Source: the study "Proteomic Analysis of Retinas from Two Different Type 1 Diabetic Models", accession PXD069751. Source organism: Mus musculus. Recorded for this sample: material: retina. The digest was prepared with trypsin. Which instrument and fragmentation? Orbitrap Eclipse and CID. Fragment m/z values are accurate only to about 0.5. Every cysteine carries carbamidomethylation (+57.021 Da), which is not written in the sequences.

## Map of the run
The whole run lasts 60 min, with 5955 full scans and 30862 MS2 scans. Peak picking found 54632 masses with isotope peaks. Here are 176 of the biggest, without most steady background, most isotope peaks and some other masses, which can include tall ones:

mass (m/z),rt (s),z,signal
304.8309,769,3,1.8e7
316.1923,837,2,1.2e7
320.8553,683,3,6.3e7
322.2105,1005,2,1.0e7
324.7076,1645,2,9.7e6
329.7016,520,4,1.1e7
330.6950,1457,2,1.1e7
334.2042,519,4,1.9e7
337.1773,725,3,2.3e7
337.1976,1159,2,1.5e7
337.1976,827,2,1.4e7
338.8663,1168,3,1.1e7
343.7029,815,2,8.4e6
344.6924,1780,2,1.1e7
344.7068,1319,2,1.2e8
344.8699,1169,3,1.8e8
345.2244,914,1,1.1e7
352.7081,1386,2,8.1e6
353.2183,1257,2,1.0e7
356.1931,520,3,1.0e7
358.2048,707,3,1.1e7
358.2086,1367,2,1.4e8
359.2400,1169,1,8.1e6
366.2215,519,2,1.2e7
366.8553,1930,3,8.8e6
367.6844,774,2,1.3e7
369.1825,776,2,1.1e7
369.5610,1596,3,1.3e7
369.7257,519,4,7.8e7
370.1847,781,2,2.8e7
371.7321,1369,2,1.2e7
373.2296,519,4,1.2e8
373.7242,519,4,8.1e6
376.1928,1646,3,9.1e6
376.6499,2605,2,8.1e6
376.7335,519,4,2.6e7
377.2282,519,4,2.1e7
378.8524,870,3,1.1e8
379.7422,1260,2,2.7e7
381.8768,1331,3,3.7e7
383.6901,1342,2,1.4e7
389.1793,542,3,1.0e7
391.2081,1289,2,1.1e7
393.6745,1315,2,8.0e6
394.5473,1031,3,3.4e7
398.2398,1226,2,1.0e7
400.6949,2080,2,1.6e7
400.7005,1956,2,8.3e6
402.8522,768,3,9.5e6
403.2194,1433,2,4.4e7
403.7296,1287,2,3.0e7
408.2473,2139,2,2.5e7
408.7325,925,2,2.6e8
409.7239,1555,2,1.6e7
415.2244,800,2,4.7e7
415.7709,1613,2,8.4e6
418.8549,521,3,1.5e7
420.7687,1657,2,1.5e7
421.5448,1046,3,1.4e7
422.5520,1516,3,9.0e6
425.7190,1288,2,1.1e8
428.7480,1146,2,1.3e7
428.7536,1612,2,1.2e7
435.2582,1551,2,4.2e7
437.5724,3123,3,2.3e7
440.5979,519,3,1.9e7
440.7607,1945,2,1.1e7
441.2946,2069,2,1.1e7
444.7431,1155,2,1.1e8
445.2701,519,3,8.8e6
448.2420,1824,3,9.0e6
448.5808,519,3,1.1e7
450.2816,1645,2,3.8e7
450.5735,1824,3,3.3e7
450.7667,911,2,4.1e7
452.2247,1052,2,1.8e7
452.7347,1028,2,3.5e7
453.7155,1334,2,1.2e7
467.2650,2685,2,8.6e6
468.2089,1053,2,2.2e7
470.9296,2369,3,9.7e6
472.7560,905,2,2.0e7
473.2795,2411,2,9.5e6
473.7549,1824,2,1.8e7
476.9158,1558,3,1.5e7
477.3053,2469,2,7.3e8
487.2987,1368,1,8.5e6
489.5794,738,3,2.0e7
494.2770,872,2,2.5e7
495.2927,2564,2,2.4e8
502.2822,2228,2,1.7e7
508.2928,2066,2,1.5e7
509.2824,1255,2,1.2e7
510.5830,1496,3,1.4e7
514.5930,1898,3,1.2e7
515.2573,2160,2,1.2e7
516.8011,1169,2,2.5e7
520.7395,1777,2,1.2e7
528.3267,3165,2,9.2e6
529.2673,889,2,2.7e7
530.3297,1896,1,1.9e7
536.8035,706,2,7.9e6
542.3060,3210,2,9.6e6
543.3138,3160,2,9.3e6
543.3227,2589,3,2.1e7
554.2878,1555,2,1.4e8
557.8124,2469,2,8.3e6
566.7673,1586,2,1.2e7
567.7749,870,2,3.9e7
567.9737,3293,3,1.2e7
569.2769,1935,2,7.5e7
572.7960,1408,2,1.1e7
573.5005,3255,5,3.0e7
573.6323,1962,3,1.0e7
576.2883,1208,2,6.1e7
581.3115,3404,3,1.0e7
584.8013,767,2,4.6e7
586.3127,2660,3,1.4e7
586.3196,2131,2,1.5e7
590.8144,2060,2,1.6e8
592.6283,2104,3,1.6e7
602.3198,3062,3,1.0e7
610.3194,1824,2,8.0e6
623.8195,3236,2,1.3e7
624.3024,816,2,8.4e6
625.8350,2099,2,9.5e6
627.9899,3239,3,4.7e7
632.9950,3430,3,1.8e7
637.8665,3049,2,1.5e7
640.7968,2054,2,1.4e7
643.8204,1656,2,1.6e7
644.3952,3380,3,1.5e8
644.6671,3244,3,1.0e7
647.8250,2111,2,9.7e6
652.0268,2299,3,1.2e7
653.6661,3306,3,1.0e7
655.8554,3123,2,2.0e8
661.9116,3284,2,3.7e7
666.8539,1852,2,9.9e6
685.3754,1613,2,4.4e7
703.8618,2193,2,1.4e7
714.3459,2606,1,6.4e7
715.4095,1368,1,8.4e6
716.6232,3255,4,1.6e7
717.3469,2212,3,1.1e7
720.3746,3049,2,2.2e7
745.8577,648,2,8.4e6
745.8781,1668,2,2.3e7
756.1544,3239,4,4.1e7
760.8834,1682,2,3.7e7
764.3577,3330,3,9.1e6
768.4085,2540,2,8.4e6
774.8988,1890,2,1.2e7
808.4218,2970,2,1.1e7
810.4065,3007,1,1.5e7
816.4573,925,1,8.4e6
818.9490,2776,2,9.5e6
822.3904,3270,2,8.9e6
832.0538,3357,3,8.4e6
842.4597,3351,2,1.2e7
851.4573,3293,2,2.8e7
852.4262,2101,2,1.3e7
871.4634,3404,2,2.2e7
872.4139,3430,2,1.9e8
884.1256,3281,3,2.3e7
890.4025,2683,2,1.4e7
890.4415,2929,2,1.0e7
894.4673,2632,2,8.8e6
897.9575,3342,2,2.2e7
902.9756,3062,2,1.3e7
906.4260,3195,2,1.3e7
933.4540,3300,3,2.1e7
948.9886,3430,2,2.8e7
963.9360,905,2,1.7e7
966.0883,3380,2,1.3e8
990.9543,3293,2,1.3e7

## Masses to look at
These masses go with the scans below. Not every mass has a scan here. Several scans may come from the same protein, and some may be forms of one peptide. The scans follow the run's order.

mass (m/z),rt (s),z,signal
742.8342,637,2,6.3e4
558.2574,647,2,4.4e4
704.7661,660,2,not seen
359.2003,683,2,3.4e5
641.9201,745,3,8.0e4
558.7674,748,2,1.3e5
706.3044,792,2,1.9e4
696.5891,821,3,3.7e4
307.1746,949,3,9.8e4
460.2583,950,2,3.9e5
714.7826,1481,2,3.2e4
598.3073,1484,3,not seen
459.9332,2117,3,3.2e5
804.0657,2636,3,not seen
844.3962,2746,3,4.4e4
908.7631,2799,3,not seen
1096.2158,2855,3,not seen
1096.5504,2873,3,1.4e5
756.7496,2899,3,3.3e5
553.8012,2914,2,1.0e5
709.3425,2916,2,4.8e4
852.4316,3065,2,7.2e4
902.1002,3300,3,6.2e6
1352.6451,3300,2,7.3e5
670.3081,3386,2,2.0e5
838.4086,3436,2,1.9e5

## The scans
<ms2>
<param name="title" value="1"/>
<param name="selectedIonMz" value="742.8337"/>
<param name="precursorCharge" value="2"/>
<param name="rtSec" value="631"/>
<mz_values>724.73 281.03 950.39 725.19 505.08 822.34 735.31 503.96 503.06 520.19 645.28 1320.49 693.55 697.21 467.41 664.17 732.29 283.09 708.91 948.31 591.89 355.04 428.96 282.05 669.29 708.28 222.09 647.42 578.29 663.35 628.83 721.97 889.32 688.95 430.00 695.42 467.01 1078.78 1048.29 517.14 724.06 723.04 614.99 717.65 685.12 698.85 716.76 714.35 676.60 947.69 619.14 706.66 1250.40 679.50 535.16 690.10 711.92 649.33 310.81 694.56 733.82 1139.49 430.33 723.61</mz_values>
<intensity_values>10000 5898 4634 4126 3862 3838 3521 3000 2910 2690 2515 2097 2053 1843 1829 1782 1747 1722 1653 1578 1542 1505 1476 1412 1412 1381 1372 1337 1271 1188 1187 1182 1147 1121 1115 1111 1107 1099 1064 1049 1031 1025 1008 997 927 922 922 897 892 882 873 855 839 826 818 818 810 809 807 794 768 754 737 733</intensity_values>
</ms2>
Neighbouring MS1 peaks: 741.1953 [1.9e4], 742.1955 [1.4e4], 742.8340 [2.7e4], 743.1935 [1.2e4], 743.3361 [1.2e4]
What each peak is:
ion	m/z
b4-H2O	517.14
y5	520.19
b4	535.16
b5-H2O	645.28
b5	663.35
b6-H2O	732.29
p-H2O²⁺	733.82
y7	735.31
y8	822.34
b8-NH3	948.31
y9	950.39
b10	1139.49
b11-NH3	1250.40
b12-H2O	1320.49
Putative peptide: ENYQQSSQSSQAK - 99%
Protein: BBSome complex member BBS7 (Bbs7, Q8K2G4)

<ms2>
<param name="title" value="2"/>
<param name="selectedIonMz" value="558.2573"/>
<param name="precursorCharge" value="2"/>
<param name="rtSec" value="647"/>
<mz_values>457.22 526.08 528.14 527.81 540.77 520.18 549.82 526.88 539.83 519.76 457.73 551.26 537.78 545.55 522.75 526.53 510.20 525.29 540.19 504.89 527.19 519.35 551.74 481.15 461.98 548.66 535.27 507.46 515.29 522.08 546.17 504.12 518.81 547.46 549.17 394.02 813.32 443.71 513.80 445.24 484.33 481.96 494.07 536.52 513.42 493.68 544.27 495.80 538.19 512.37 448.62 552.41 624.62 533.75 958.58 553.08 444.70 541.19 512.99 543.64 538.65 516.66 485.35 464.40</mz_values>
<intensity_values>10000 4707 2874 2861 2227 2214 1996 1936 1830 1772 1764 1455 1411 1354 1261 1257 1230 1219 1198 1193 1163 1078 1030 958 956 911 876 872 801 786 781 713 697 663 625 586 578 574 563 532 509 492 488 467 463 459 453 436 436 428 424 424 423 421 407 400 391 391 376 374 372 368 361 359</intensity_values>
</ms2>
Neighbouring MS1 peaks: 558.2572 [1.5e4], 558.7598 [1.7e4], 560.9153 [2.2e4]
What each peak is:
ion	m/z
y4	445.24
y8²⁺	457.22
b5-H2O	538.19
b8	813.32
Putative peptide: SDPQQDAAQR - 90%
Protein: Calcium-binding protein 4 (Cabp4, Q8VHC5)

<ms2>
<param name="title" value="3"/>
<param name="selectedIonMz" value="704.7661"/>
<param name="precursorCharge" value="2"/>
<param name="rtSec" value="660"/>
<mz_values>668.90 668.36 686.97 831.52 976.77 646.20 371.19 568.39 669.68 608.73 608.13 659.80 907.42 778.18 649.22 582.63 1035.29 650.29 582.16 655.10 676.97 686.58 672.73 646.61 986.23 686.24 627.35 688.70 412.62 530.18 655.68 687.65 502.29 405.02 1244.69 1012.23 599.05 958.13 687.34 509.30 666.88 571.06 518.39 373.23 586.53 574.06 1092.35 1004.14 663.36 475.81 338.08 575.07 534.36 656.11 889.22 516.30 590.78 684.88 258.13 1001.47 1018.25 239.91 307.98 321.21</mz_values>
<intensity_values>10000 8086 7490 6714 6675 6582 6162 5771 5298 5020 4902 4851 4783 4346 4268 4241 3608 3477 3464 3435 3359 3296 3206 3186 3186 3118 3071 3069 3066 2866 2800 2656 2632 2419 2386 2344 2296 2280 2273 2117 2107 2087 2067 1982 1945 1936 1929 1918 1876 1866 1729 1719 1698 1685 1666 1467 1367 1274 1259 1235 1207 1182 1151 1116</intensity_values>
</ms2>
What each peak is:
ion	m/z
y2-H2O	258.13
y3	405.02
b4	502.29
y8-H2O²⁺	509.30
y8²⁺	518.39
y4	534.36
y9²⁺	582.63
y5	649.22
y6	778.18
y7-H2O	889.22
y7	907.42
b8-H2O	986.23
b8	1004.14
y8-NH3	1018.25
y8	1035.29
Putative peptide: EDEQEEDEEEK - 99%
Protein: Cyclic nucleotide-gated channel beta-1 (Cngb1, E1AZ71)

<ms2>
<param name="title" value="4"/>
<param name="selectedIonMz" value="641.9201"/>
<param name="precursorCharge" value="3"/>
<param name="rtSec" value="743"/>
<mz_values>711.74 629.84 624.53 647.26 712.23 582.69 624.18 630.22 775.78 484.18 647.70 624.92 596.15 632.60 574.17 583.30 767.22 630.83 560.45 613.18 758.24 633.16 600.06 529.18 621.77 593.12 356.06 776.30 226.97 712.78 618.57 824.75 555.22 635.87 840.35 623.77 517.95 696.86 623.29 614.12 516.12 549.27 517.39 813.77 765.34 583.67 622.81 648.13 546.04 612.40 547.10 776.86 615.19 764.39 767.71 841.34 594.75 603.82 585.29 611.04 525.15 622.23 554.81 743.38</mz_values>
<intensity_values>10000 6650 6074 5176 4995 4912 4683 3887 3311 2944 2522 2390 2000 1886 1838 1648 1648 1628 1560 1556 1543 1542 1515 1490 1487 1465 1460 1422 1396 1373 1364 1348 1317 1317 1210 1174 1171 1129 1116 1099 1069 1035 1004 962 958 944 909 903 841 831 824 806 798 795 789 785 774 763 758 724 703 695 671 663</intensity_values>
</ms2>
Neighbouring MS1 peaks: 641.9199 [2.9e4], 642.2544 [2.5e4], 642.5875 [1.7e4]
What each peak is:
ion	m/z
b2-H2O	226.97
b3-H2O	356.06
b4-H2O	484.18
y8²⁺	525.15
y9²⁺	582.69
b5-H2O	613.18
y10²⁺	647.26
y11²⁺	711.74
b6-NH3	743.38
y12²⁺	775.78
b13²⁺	824.75
y13²⁺	840.35
Putative peptide: EDEQEEDEEEKEEEK - 99%
Protein: Cyclic nucleotide-gated channel beta-1 (Cngb1, E1AZ71)

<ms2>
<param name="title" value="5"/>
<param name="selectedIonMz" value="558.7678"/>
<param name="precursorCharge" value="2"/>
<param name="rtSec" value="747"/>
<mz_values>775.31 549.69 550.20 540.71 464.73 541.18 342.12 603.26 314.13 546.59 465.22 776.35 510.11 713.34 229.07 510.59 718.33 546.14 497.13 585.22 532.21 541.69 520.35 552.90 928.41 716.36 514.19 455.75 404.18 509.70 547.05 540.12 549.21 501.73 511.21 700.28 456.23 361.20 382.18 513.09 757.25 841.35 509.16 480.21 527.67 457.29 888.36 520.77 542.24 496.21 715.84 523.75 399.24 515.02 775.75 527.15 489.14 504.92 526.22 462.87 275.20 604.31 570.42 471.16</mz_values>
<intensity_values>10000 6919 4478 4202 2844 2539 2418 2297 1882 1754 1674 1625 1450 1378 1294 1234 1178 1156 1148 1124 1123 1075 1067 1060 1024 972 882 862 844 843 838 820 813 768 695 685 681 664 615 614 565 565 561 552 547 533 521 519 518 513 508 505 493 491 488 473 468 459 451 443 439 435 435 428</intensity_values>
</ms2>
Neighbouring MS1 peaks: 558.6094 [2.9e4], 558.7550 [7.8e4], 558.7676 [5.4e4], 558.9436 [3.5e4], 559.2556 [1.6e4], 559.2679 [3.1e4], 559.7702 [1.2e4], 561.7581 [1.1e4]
What each peak is:
ion	m/z
b4	404.18
y9²⁺	464.73
b6-H2O	514.19
b6	532.21
p-H2O²⁺	549.69
y5	585.22
y7	713.34
y8	841.35
y9	928.41
Putative peptide: STSQGAQTSLH - 99%
Protein: Retinol dehydrogenase 12 (Rdh12, Q8BYK4)

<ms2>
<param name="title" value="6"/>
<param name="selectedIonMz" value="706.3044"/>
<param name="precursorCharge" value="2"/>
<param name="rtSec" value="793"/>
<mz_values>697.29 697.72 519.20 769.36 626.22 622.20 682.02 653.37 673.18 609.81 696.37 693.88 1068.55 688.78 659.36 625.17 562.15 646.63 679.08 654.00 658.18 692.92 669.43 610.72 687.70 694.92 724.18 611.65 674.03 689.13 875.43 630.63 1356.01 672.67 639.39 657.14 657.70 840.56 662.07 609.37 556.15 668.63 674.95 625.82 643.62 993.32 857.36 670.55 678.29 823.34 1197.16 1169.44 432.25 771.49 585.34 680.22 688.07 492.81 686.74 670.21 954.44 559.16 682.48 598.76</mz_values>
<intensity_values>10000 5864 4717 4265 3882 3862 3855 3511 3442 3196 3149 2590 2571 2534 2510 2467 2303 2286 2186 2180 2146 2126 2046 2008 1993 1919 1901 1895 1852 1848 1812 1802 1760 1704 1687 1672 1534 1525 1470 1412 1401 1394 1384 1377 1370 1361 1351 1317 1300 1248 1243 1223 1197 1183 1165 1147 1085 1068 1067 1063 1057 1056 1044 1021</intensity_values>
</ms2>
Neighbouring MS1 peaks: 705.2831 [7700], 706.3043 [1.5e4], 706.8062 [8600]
What each peak is:
ion	m/z
y3	432.25
y4	519.20
y10²⁺	598.76
b6-H2O	625.17
b6-NH3	626.22
y5	682.02
p-H2O²⁺	697.29
y6	769.36
y7-NH3	823.34
y7	840.56
b8-H2O	875.43
y8	954.44
y9	1068.55
Putative peptide: SQQNNASYSCPR - 99%
Protein: Nuclear receptor ROR-beta (Rorb, Q8R1B8)

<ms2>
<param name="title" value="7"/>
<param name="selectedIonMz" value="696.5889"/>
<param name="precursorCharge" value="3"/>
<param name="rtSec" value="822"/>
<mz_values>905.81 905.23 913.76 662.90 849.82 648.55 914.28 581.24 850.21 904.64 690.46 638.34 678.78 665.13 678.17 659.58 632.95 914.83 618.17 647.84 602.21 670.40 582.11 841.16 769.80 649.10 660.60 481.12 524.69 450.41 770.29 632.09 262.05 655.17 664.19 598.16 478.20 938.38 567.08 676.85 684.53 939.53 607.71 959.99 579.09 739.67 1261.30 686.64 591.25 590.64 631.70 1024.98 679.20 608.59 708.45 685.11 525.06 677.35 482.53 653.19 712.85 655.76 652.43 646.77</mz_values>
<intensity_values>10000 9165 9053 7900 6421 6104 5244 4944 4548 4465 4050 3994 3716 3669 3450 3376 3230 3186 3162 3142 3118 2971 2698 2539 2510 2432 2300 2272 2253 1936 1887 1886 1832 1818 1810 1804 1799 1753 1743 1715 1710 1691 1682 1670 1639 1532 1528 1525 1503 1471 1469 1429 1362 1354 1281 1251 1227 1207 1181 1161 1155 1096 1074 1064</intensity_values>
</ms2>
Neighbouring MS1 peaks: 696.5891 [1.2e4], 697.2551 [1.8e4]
What each peak is:
ion	m/z
b2	262.05
y8²⁺	481.12
y9²⁺	524.69
y14³⁺	567.08
y10²⁺	598.16
b11-H2O²⁺	652.43
y5	653.19
y11²⁺	655.17
y16³⁺	662.90
b5	664.19
y12²⁺	712.85
y13²⁺	769.80
y14²⁺	849.82
y15²⁺	913.76
Putative peptide: TCQCNDNFSGHNCGTCR - 99%
Protein: 5,6-dihydroxyindole-2-carboxylic acid oxidase (Tyrp1, P07147)

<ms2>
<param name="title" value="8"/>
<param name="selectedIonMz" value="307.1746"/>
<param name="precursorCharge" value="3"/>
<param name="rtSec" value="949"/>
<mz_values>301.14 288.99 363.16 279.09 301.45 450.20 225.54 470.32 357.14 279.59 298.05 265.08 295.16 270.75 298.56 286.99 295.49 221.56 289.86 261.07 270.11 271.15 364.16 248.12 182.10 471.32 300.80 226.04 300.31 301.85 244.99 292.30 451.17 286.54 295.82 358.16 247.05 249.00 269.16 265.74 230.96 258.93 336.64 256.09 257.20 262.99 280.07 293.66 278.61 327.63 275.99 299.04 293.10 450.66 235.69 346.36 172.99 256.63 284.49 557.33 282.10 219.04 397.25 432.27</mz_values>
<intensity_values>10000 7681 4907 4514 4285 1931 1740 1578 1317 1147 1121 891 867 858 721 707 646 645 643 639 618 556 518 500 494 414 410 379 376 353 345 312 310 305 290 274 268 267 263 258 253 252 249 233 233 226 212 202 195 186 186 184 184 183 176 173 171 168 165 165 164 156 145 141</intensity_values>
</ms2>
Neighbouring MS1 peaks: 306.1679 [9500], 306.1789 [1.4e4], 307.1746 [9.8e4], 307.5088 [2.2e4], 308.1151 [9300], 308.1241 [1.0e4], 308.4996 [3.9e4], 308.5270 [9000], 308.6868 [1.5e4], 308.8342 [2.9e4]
What each peak is:
ion	m/z
y4²⁺	225.54
y2	248.12
b5²⁺	279.09
p-H2O³⁺	301.14
b3	357.14
b3 iso1	358.16
y3	363.16
y3 iso1	364.16
y4	450.20
b4	470.32
b4 iso1	471.32
Putative peptide: KLDLSDTK - 90%
Protein: Retinol dehydrogenase 12 (Rdh12, Q8BYK4)

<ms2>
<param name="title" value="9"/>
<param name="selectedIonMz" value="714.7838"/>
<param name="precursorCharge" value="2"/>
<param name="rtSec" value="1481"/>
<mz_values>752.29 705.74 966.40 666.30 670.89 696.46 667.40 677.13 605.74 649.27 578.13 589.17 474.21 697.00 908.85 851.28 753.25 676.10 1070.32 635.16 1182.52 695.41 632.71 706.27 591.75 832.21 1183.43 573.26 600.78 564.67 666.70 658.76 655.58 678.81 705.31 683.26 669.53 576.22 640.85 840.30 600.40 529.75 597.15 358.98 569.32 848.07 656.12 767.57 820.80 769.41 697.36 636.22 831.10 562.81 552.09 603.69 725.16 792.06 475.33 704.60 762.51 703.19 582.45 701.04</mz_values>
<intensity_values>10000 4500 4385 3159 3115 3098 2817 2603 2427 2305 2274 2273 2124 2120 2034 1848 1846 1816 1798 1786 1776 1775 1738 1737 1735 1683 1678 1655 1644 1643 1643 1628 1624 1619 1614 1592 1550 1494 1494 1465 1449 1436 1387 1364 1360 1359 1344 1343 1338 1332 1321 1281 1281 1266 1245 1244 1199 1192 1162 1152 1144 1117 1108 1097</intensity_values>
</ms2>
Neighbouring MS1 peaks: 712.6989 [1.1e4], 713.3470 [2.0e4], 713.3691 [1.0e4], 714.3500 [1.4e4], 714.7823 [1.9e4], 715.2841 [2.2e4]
What each peak is:
ion	m/z
y4	474.21
b5	578.13
y5	589.17
y10²⁺	591.75
b6	677.13
p-H2O²⁺	705.74
y6	752.29
y6 iso1	753.25
b7	840.30
y7	851.28
y8	966.40
b9	1070.32
y10	1182.52
y10 iso1	1183.43
Putative peptide: MDSEDVYDDPSR - 99%
Protein: a variant or close relative of Prominin-1 (Prom1, O54990)

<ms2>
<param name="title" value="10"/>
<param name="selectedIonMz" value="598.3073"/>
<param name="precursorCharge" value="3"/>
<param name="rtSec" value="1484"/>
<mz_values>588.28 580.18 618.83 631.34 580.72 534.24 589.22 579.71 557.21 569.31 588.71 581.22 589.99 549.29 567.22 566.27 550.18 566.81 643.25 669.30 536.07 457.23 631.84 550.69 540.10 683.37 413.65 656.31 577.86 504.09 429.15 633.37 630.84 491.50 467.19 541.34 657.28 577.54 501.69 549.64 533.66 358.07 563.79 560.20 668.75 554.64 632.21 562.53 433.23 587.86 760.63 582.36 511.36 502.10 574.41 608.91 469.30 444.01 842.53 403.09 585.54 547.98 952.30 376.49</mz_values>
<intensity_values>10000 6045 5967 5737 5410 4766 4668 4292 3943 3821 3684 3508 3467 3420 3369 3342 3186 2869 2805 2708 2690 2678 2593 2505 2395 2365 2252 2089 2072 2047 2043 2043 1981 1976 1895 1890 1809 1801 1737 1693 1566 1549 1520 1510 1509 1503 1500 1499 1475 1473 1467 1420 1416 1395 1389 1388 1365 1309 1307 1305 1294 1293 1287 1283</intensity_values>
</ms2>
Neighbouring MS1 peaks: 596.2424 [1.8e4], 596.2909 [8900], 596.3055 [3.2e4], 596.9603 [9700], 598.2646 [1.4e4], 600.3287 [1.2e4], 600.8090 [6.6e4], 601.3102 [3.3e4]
What each peak is:
ion	m/z
y4	429.15
y5	557.21
b11²⁺	569.31
y11²⁺	580.18
b12²⁺	618.83
y6	656.31
y8	842.53
Putative peptide: VVHGLQETSGEVKPPSE - 90%
Protein: UPF0461 protein C5orf24 homolog (Q80X32)

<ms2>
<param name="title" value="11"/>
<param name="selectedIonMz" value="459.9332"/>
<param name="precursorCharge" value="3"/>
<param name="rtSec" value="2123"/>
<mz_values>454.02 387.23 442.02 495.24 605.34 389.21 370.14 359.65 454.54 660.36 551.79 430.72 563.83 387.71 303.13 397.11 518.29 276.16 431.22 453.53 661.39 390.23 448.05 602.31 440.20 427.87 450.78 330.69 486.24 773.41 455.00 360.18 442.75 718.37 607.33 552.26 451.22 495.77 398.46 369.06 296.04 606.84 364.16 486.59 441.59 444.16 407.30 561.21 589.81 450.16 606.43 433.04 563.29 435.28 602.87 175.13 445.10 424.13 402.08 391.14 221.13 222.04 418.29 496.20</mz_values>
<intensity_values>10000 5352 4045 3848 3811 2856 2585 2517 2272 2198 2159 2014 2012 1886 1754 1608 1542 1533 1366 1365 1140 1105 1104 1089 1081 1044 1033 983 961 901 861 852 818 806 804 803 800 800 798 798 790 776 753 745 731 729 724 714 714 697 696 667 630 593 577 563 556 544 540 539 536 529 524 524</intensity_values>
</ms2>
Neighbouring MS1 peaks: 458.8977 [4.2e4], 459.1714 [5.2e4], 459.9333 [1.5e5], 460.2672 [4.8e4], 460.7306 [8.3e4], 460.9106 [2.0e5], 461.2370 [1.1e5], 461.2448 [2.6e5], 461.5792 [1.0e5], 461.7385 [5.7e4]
What each peak is:
ion	m/z
y1	175.13
y2	276.16
y5²⁺	303.13
b7²⁺	330.69
y6²⁺	359.65
b8²⁺	387.71
y3	389.21
b9²⁺	430.72
p-H2O³⁺	454.02
b10-H2O²⁺	486.24
b10²⁺	495.24
y4	518.29
b11²⁺	551.79
b6	561.21
b12²⁺	602.31
y5	605.34
y5 iso1	606.43
b7	660.36
b7 iso1	661.39
y6	718.37
b8	773.41
Putative peptide: AVHPGVVLSEITR - 99%
Protein: Retinol dehydrogenase 12 (Rdh12, Q8BYK4)

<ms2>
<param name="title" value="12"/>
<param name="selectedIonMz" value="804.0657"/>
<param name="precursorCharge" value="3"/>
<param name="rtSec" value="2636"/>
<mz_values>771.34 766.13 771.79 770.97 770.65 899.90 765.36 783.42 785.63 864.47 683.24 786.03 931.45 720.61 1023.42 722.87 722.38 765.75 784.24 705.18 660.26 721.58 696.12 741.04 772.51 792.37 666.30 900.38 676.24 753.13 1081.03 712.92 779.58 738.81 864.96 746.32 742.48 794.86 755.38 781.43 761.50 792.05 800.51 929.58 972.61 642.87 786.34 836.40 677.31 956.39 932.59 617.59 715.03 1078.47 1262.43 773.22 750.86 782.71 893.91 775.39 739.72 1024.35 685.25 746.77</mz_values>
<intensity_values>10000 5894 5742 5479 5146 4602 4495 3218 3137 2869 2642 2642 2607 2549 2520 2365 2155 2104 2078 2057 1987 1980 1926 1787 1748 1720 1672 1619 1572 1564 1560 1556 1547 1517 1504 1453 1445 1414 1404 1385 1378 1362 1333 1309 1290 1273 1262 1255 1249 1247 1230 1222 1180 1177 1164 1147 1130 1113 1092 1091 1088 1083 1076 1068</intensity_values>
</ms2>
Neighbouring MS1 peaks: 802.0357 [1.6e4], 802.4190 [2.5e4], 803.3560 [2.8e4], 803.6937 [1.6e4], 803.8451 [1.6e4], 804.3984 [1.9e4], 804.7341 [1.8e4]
What each peak is:
ion	m/z
b6	683.24
b14²⁺	685.25
y14²⁺ or b7-H2O	722.38
b16²⁺	771.34
y16²⁺	800.51
y18²⁺	864.47
y19²⁺	899.90
Putative peptide: SYETMAGAGVPFSAN(+0.98)GRPLASGIR - 40%
Protein: Metastasis-associated protein MTA2 (Mta2, Q9R190), if the peptide is right

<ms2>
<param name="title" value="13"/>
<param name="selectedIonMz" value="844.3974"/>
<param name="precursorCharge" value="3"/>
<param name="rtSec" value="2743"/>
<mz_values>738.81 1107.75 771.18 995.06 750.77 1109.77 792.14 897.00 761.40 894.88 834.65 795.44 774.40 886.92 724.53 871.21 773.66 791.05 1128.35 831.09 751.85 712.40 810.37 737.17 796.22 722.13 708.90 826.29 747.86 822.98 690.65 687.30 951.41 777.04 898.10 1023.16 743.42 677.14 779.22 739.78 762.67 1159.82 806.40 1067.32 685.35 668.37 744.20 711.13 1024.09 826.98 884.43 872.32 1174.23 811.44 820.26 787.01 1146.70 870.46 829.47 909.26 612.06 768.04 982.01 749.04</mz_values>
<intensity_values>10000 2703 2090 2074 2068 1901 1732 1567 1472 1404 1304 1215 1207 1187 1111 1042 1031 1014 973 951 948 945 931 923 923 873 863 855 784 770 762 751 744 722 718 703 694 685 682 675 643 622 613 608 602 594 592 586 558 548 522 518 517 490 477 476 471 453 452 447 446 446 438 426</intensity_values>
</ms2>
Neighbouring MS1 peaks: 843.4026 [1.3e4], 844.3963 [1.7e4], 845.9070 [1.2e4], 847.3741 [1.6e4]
What each peak is: no ion series assigned
Putative peptide: not identified

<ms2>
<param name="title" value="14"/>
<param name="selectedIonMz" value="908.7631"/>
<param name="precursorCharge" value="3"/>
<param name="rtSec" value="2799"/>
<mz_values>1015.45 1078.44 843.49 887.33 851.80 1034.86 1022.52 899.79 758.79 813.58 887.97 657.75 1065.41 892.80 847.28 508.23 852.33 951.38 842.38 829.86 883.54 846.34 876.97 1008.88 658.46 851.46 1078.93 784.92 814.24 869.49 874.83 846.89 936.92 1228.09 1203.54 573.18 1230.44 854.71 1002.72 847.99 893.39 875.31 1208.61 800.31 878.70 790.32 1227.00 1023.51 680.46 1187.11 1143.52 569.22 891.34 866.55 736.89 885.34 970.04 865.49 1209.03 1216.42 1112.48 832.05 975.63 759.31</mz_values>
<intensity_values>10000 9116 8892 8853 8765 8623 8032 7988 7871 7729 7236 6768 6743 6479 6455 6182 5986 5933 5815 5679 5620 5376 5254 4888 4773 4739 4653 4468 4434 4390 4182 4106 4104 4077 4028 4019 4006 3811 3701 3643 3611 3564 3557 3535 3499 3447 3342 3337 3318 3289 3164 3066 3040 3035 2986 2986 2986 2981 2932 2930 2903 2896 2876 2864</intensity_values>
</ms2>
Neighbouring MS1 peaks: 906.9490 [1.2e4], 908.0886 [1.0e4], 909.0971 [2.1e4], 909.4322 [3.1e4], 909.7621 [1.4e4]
What each peak is:
ion	m/z
b6	569.22
y14²⁺	758.79
y7	790.32
y15²⁺	851.80
y16²⁺	887.33
y17²⁺	936.92
b10	951.38
y9	1015.45
b11	1022.52
b11 iso1	1023.51
y19²⁺	1034.86
y20²⁺	1078.44
b12	1208.61
b24-H2O²⁺	1209.03
y23²⁺	1227.00
Putative peptide: ALSPAESPVVAWSDPTTPQEADGQDR - 90%
Protein: Cyclic nucleotide-gated channel beta-1 (Cngb1, E1AZ71)

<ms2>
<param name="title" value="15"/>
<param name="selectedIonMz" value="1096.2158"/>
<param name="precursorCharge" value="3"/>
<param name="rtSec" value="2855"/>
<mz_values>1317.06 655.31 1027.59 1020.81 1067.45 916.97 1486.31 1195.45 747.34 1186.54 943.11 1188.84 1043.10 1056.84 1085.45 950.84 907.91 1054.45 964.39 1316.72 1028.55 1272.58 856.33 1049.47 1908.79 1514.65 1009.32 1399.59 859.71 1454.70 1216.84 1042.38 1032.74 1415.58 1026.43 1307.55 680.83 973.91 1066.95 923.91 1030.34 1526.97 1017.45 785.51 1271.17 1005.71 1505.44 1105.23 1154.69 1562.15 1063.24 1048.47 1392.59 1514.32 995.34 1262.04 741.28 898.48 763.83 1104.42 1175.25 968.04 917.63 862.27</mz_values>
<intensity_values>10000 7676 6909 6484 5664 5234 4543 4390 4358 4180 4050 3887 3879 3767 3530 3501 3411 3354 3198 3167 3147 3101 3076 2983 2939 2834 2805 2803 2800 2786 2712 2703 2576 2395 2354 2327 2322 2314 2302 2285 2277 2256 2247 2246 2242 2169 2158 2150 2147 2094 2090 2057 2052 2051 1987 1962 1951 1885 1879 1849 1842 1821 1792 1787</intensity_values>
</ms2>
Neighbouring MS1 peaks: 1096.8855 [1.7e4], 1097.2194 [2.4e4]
What each peak is:
ion	m/z
y6	655.31
b12²⁺	680.83
b7	747.34
y16²⁺	856.33
y8	898.48
b17²⁺	916.97
y18²⁺	964.39
b18²⁺	973.91
y9	1026.43
b20²⁺	1067.45
y10	1154.69
b22²⁺	1195.45
b24²⁺	1317.06
y13	1454.70
b28-H2O²⁺	1505.44
b28²⁺	1514.65
Putative peptide: KPPVPLDWAEVQSQGEANADQQNEPQLGLK - 90%
Protein: SUMO-activating enzyme subunit 2 (Uba2, Q9Z1F9)

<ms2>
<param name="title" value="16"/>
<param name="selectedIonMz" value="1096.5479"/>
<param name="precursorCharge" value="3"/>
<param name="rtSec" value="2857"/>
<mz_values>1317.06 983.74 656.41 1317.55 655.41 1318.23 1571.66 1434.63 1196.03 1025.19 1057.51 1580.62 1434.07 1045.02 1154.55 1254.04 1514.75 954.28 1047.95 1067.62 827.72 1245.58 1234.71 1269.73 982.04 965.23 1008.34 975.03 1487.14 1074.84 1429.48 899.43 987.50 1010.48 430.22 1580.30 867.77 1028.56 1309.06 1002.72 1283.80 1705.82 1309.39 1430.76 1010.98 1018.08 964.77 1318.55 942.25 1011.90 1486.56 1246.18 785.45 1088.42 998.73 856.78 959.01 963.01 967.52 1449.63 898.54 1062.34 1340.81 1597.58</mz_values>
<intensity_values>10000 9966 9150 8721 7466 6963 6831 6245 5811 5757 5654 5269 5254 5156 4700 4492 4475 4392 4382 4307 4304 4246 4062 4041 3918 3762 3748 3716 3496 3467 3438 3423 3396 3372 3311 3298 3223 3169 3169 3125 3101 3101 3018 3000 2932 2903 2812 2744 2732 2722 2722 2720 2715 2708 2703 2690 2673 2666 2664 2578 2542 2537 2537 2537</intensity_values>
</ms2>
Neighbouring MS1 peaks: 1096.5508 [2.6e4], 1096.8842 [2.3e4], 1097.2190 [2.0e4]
Compared with scan 15, this peptide measures about 1.00 Da heavier. The peaks in common include scan 15's b20²⁺, b24²⁺, b28²⁺, y6, y8, y10, y16²⁺ and y18²⁺.
What each peak is:
ion	m/z
y4	430.22
y6	655.41
y16²⁺	856.78
y8	898.54
y18²⁺	964.77
b19²⁺	1010.48
y19²⁺	1028.56
b20²⁺	1067.62
y10	1154.55
b22²⁺	1196.03
y11	1269.73
b24²⁺	1317.06
y12	1340.81
b26²⁺	1429.48
y26²⁺	1434.07
b27²⁺	1486.56
b28²⁺	1514.75
b29²⁺	1571.66
y29²⁺	1580.62
Putative peptide: KPPVPLDWAEVQSQGEAN(+0.98)ADQQNEPQLGLK - 60% / KPPVPLDWAEVQSQ(+0.98)GEANADQQNEPQLGLK - 15% / KPPVPLDWAEVQ(+0.98)SQGEANADQQNEPQLGLK - 10%
The site of the modification is ambiguous.
Protein: SUMO-activating enzyme subunit 2 (Uba2, Q9Z1F9)

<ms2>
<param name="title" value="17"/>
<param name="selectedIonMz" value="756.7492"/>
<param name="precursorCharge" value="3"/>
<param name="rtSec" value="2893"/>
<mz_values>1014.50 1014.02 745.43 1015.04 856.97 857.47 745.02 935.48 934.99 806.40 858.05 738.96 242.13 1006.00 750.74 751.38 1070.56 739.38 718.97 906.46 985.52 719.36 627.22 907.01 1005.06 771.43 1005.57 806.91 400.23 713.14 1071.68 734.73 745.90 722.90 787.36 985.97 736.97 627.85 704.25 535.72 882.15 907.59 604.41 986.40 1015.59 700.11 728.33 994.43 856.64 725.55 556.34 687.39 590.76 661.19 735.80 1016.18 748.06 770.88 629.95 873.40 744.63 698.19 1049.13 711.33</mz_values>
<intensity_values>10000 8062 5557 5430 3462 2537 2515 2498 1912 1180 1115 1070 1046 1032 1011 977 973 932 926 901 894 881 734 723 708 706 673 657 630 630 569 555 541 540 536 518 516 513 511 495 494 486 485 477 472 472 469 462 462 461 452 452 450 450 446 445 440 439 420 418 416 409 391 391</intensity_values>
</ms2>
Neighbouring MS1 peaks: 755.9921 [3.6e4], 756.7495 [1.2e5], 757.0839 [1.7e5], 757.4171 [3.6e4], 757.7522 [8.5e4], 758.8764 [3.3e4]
What each peak is:
ion	m/z
b2	242.13
b4	400.23
b6	556.34
y11²⁺	604.41
b8-NH3	711.33
y21³⁺	719.36
b8	728.33
p-H2O³⁺	750.74
y14²⁺	770.88
y15²⁺	806.40
y16²⁺	856.97
y17²⁺	906.46
y18²⁺	935.48
y19²⁺	985.52
y20²⁺	1014.50
y10	1070.56
y10 iso1	1071.68
Putative peptide: LQGTGVTAYAVHPGVVLSEITR - 90%
Protein: Retinol dehydrogenase 12 (Rdh12, Q8BYK4)

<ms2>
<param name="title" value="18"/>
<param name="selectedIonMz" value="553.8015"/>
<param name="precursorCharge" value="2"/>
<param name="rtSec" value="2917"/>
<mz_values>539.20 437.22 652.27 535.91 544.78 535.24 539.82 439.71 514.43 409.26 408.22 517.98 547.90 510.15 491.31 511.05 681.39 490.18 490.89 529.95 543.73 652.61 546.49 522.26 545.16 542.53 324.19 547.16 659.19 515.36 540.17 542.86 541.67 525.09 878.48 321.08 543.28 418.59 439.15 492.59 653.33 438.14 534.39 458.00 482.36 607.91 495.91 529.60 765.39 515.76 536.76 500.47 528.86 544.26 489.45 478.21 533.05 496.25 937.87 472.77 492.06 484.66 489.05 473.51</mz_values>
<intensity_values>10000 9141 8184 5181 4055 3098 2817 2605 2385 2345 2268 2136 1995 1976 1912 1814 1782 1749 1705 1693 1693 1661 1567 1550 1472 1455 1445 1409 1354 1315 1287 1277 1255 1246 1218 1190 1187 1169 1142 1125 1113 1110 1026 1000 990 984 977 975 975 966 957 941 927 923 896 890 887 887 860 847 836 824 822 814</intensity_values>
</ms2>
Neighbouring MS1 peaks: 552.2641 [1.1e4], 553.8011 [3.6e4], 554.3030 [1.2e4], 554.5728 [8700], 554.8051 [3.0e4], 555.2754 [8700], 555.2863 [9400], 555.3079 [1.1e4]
What each peak is:
ion	m/z
y4-H2O	408.22
y5	539.20
p-H2O²⁺	544.78
b8	681.39
Putative peptide: GDIGPAGLPGPR - 90%
Protein: Collagen alpha-1(X) chain (Col10a1, Q05306)

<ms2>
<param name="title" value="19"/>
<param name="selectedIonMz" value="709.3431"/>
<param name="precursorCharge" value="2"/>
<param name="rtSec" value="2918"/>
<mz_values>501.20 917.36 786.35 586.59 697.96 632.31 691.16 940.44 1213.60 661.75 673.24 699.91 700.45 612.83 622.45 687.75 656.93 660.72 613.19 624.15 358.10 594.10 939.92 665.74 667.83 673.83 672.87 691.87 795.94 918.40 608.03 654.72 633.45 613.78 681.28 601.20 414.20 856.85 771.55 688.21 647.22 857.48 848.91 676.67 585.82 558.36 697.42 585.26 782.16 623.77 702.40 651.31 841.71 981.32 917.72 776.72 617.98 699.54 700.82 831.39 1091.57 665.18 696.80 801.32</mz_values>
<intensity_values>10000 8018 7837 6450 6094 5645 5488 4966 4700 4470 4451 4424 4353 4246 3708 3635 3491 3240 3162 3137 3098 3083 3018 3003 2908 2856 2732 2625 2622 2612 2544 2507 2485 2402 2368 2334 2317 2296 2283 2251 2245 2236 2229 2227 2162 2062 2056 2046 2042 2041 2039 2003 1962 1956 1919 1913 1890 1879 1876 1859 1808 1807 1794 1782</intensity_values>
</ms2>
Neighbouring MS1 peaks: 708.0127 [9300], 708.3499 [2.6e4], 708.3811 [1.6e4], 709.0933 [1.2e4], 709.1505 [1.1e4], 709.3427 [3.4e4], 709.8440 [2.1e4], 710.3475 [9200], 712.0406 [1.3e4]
What each peak is:
ion	m/z
y4	501.20
b6	558.36
y5	632.31
y5 iso1	633.45
p-H2O²⁺	700.45
b8	786.35
b9	917.36
b12	1213.60
Putative peptide: ITGTNAEVMPAQW - 90%
Protein: Glutamine synthetase (Glul, P15105)

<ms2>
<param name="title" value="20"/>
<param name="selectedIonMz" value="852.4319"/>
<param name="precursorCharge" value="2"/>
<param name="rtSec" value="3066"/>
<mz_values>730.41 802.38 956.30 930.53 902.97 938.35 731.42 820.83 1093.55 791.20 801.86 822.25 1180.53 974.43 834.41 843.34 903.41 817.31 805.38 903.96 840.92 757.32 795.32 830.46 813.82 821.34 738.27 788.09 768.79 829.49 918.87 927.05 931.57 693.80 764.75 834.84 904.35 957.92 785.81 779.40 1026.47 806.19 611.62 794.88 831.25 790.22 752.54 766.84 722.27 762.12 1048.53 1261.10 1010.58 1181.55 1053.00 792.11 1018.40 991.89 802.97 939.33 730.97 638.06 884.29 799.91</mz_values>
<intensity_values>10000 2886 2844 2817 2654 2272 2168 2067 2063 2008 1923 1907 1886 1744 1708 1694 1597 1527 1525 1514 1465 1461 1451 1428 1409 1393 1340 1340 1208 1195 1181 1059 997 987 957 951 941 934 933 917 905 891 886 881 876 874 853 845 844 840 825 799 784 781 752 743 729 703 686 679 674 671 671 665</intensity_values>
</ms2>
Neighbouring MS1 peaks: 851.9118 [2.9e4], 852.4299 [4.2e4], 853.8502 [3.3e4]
What each peak is:
ion	m/z
y6	730.41
y14²⁺	801.86
y7	829.49
p-H2O²⁺	843.34
y8	930.53
y8 iso1	931.57
b9	974.43
y9	1093.55
y10	1180.53
y10 iso1	1181.55
Putative peptide: TAYSTSYTVPMELLK - 99%
Protein: Isoform 2 of C-terminal-binding protein 2 (Ctbp2, P56546-2)

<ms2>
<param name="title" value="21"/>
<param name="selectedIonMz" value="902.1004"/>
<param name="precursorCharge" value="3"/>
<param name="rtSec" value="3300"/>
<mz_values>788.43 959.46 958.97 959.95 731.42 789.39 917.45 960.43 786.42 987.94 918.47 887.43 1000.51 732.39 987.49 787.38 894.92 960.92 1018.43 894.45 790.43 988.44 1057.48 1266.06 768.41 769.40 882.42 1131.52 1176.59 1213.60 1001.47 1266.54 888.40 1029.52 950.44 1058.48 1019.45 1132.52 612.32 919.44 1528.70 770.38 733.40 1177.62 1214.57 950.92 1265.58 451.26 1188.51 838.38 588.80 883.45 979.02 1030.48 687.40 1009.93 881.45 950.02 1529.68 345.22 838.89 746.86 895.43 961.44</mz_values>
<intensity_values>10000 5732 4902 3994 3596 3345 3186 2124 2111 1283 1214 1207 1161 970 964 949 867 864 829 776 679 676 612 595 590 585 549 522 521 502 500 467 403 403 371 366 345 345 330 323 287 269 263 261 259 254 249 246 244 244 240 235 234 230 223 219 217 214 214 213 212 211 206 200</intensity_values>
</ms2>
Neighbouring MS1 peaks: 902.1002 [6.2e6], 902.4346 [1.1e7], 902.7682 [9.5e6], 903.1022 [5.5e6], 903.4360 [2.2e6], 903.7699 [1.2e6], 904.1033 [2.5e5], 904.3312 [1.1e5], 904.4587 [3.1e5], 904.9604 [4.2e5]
Compared with scan 19, the neutral mass is about 1286.61 Da heavier. Shared peaks include scan 19's b8, b9 and b12.
What each peak is:
ion	m/z
y3	345.22
y8²⁺	451.26
y10²⁺	588.80
b7	687.40
y6	731.42
y6 iso1	732.39
b8-H2O	768.41
b8	786.42
b8 iso1	787.38
y7	788.43
y7 iso1	789.39
y15²⁺	894.92
b9	917.45
b9 iso1	918.47
b17-H2O²⁺	950.02
b17²⁺	959.46
b18²⁺	987.94
y17-H2O²⁺	1000.51
y9	1029.52
y9 iso1	1030.48
y10	1176.59
y10 iso1	1177.62
b12	1213.60
b12 iso1	1214.57
b23²⁺	1265.58
b14	1528.70
b14 iso1	1529.68
Putative peptide: ITGTNAEVMPAQWEFQIGPCEGIR - 90%
Protein: Glutamine synthetase (Glul, P15105)

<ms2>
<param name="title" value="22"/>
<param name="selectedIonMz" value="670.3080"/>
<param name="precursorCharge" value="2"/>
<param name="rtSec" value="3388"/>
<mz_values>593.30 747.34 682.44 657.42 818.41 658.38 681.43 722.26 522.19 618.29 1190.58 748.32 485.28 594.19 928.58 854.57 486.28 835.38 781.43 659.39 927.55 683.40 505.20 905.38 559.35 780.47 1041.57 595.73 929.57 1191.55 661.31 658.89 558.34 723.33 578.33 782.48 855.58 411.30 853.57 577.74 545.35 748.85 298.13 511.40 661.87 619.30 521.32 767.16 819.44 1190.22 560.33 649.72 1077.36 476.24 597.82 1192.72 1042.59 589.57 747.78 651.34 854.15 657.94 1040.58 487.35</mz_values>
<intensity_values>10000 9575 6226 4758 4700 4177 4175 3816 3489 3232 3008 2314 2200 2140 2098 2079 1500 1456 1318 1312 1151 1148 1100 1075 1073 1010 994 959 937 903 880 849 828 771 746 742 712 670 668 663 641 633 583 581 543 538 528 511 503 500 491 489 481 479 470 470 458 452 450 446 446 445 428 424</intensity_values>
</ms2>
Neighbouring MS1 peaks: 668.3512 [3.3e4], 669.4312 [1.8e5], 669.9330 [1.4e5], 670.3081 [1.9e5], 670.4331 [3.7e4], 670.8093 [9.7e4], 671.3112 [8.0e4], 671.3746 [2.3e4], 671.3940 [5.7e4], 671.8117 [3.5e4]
What each peak is:
ion	m/z
b4	505.20
y5	522.19
y6	593.30
y6 iso1	594.19
b5	618.29
b5 iso1	619.30
p-H2O²⁺	661.31
y7	722.26
y7 iso1	723.33
b6	747.34
b7	818.41
b7 iso1	819.44
y8	835.38
b8	905.38
b11	1190.58
b11 iso1	1191.55
Putative peptide: FDEILEASDGIM - 99%
Protein: Pyruvate kinase PKM (Pkm, P52480)

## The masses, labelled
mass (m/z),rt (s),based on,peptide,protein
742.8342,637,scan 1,ENYQQSSQSSQAK,Bbs7
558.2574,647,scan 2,SDPQQDAAQR,Cabp4
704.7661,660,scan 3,EDEQEEDEEEK,Cngb1
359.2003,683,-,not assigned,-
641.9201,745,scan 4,EDEQEEDEEEKEEEK,Cngb1
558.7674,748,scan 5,STSQGAQTSLH,Rdh12
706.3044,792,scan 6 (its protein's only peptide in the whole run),SQQNNASYSCPR,Rorb (rests on one peptide)
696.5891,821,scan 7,TCQCNDNFSGHNCGTCR,Tyrp1
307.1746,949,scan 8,KLDLSDTK,Rdh12
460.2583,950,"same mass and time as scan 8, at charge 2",KLDLSDTK,Rdh12
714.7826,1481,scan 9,MDSEDVYDDPSR,a variant or close relative of Prom1
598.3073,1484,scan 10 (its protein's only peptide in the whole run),VVHGLQETSGEVKPPSE,UPF0461 protein C5orf24 homolog (Q80X32) (rests on one peptide)
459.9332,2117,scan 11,AVHPGVVLSEITR,Rdh12
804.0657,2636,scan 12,SYETMAGAGVPFSAN(+0.98)GRPLASGIR (only a guess),"Mta2, if the peptide is right"
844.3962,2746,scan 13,not assigned,-
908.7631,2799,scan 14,ALSPAESPVVAWSDPTTPQEADGQDR,Cngb1
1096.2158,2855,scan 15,KPPVPLDWAEVQSQGEANADQQNEPQLGLK,Uba2
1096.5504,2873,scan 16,KPPVPLDWAEVQSQGEAN(+0.98)ADQQNEPQLGLK (site uncertain),Uba2
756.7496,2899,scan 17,LQGTGVTAYAVHPGVVLSEITR,Rdh12
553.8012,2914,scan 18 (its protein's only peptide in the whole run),GDIGPAGLPGPR,Col10a1 (rests on one peptide)
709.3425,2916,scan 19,ITGTNAEVMPAQW,Glul
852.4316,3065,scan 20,TAYSTSYTVPMELLK,Ctbp2
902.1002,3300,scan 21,ITGTNAEVMPAQWEFQIGPCEGIR,Glul
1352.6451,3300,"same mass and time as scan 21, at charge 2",ITGTNAEVMPAQWEFQIGPCEGIR,Glul
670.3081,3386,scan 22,FDEILEASDGIM,Pkm
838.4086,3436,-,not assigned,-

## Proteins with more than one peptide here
- Scans 3, 4 and 14: 3 peptides of Cyclic nucleotide-gated channel beta-1 (Cngb1, E1AZ71). These scans cover residues 382-396 and 603-628 of its 1325 residues.
- Scans 5, 8, 11 and 17: 4 peptides of Retinol dehydrogenase 12 (Rdh12, Q8BYK4). These scans cover residues 96-103, 218-239 and 257-267 of its 316 residues.
- Scans 19 and 21: 2 peptides of Glutamine synthetase (Glul, P15105). These scans cover residues 190-213 of its 373 residues.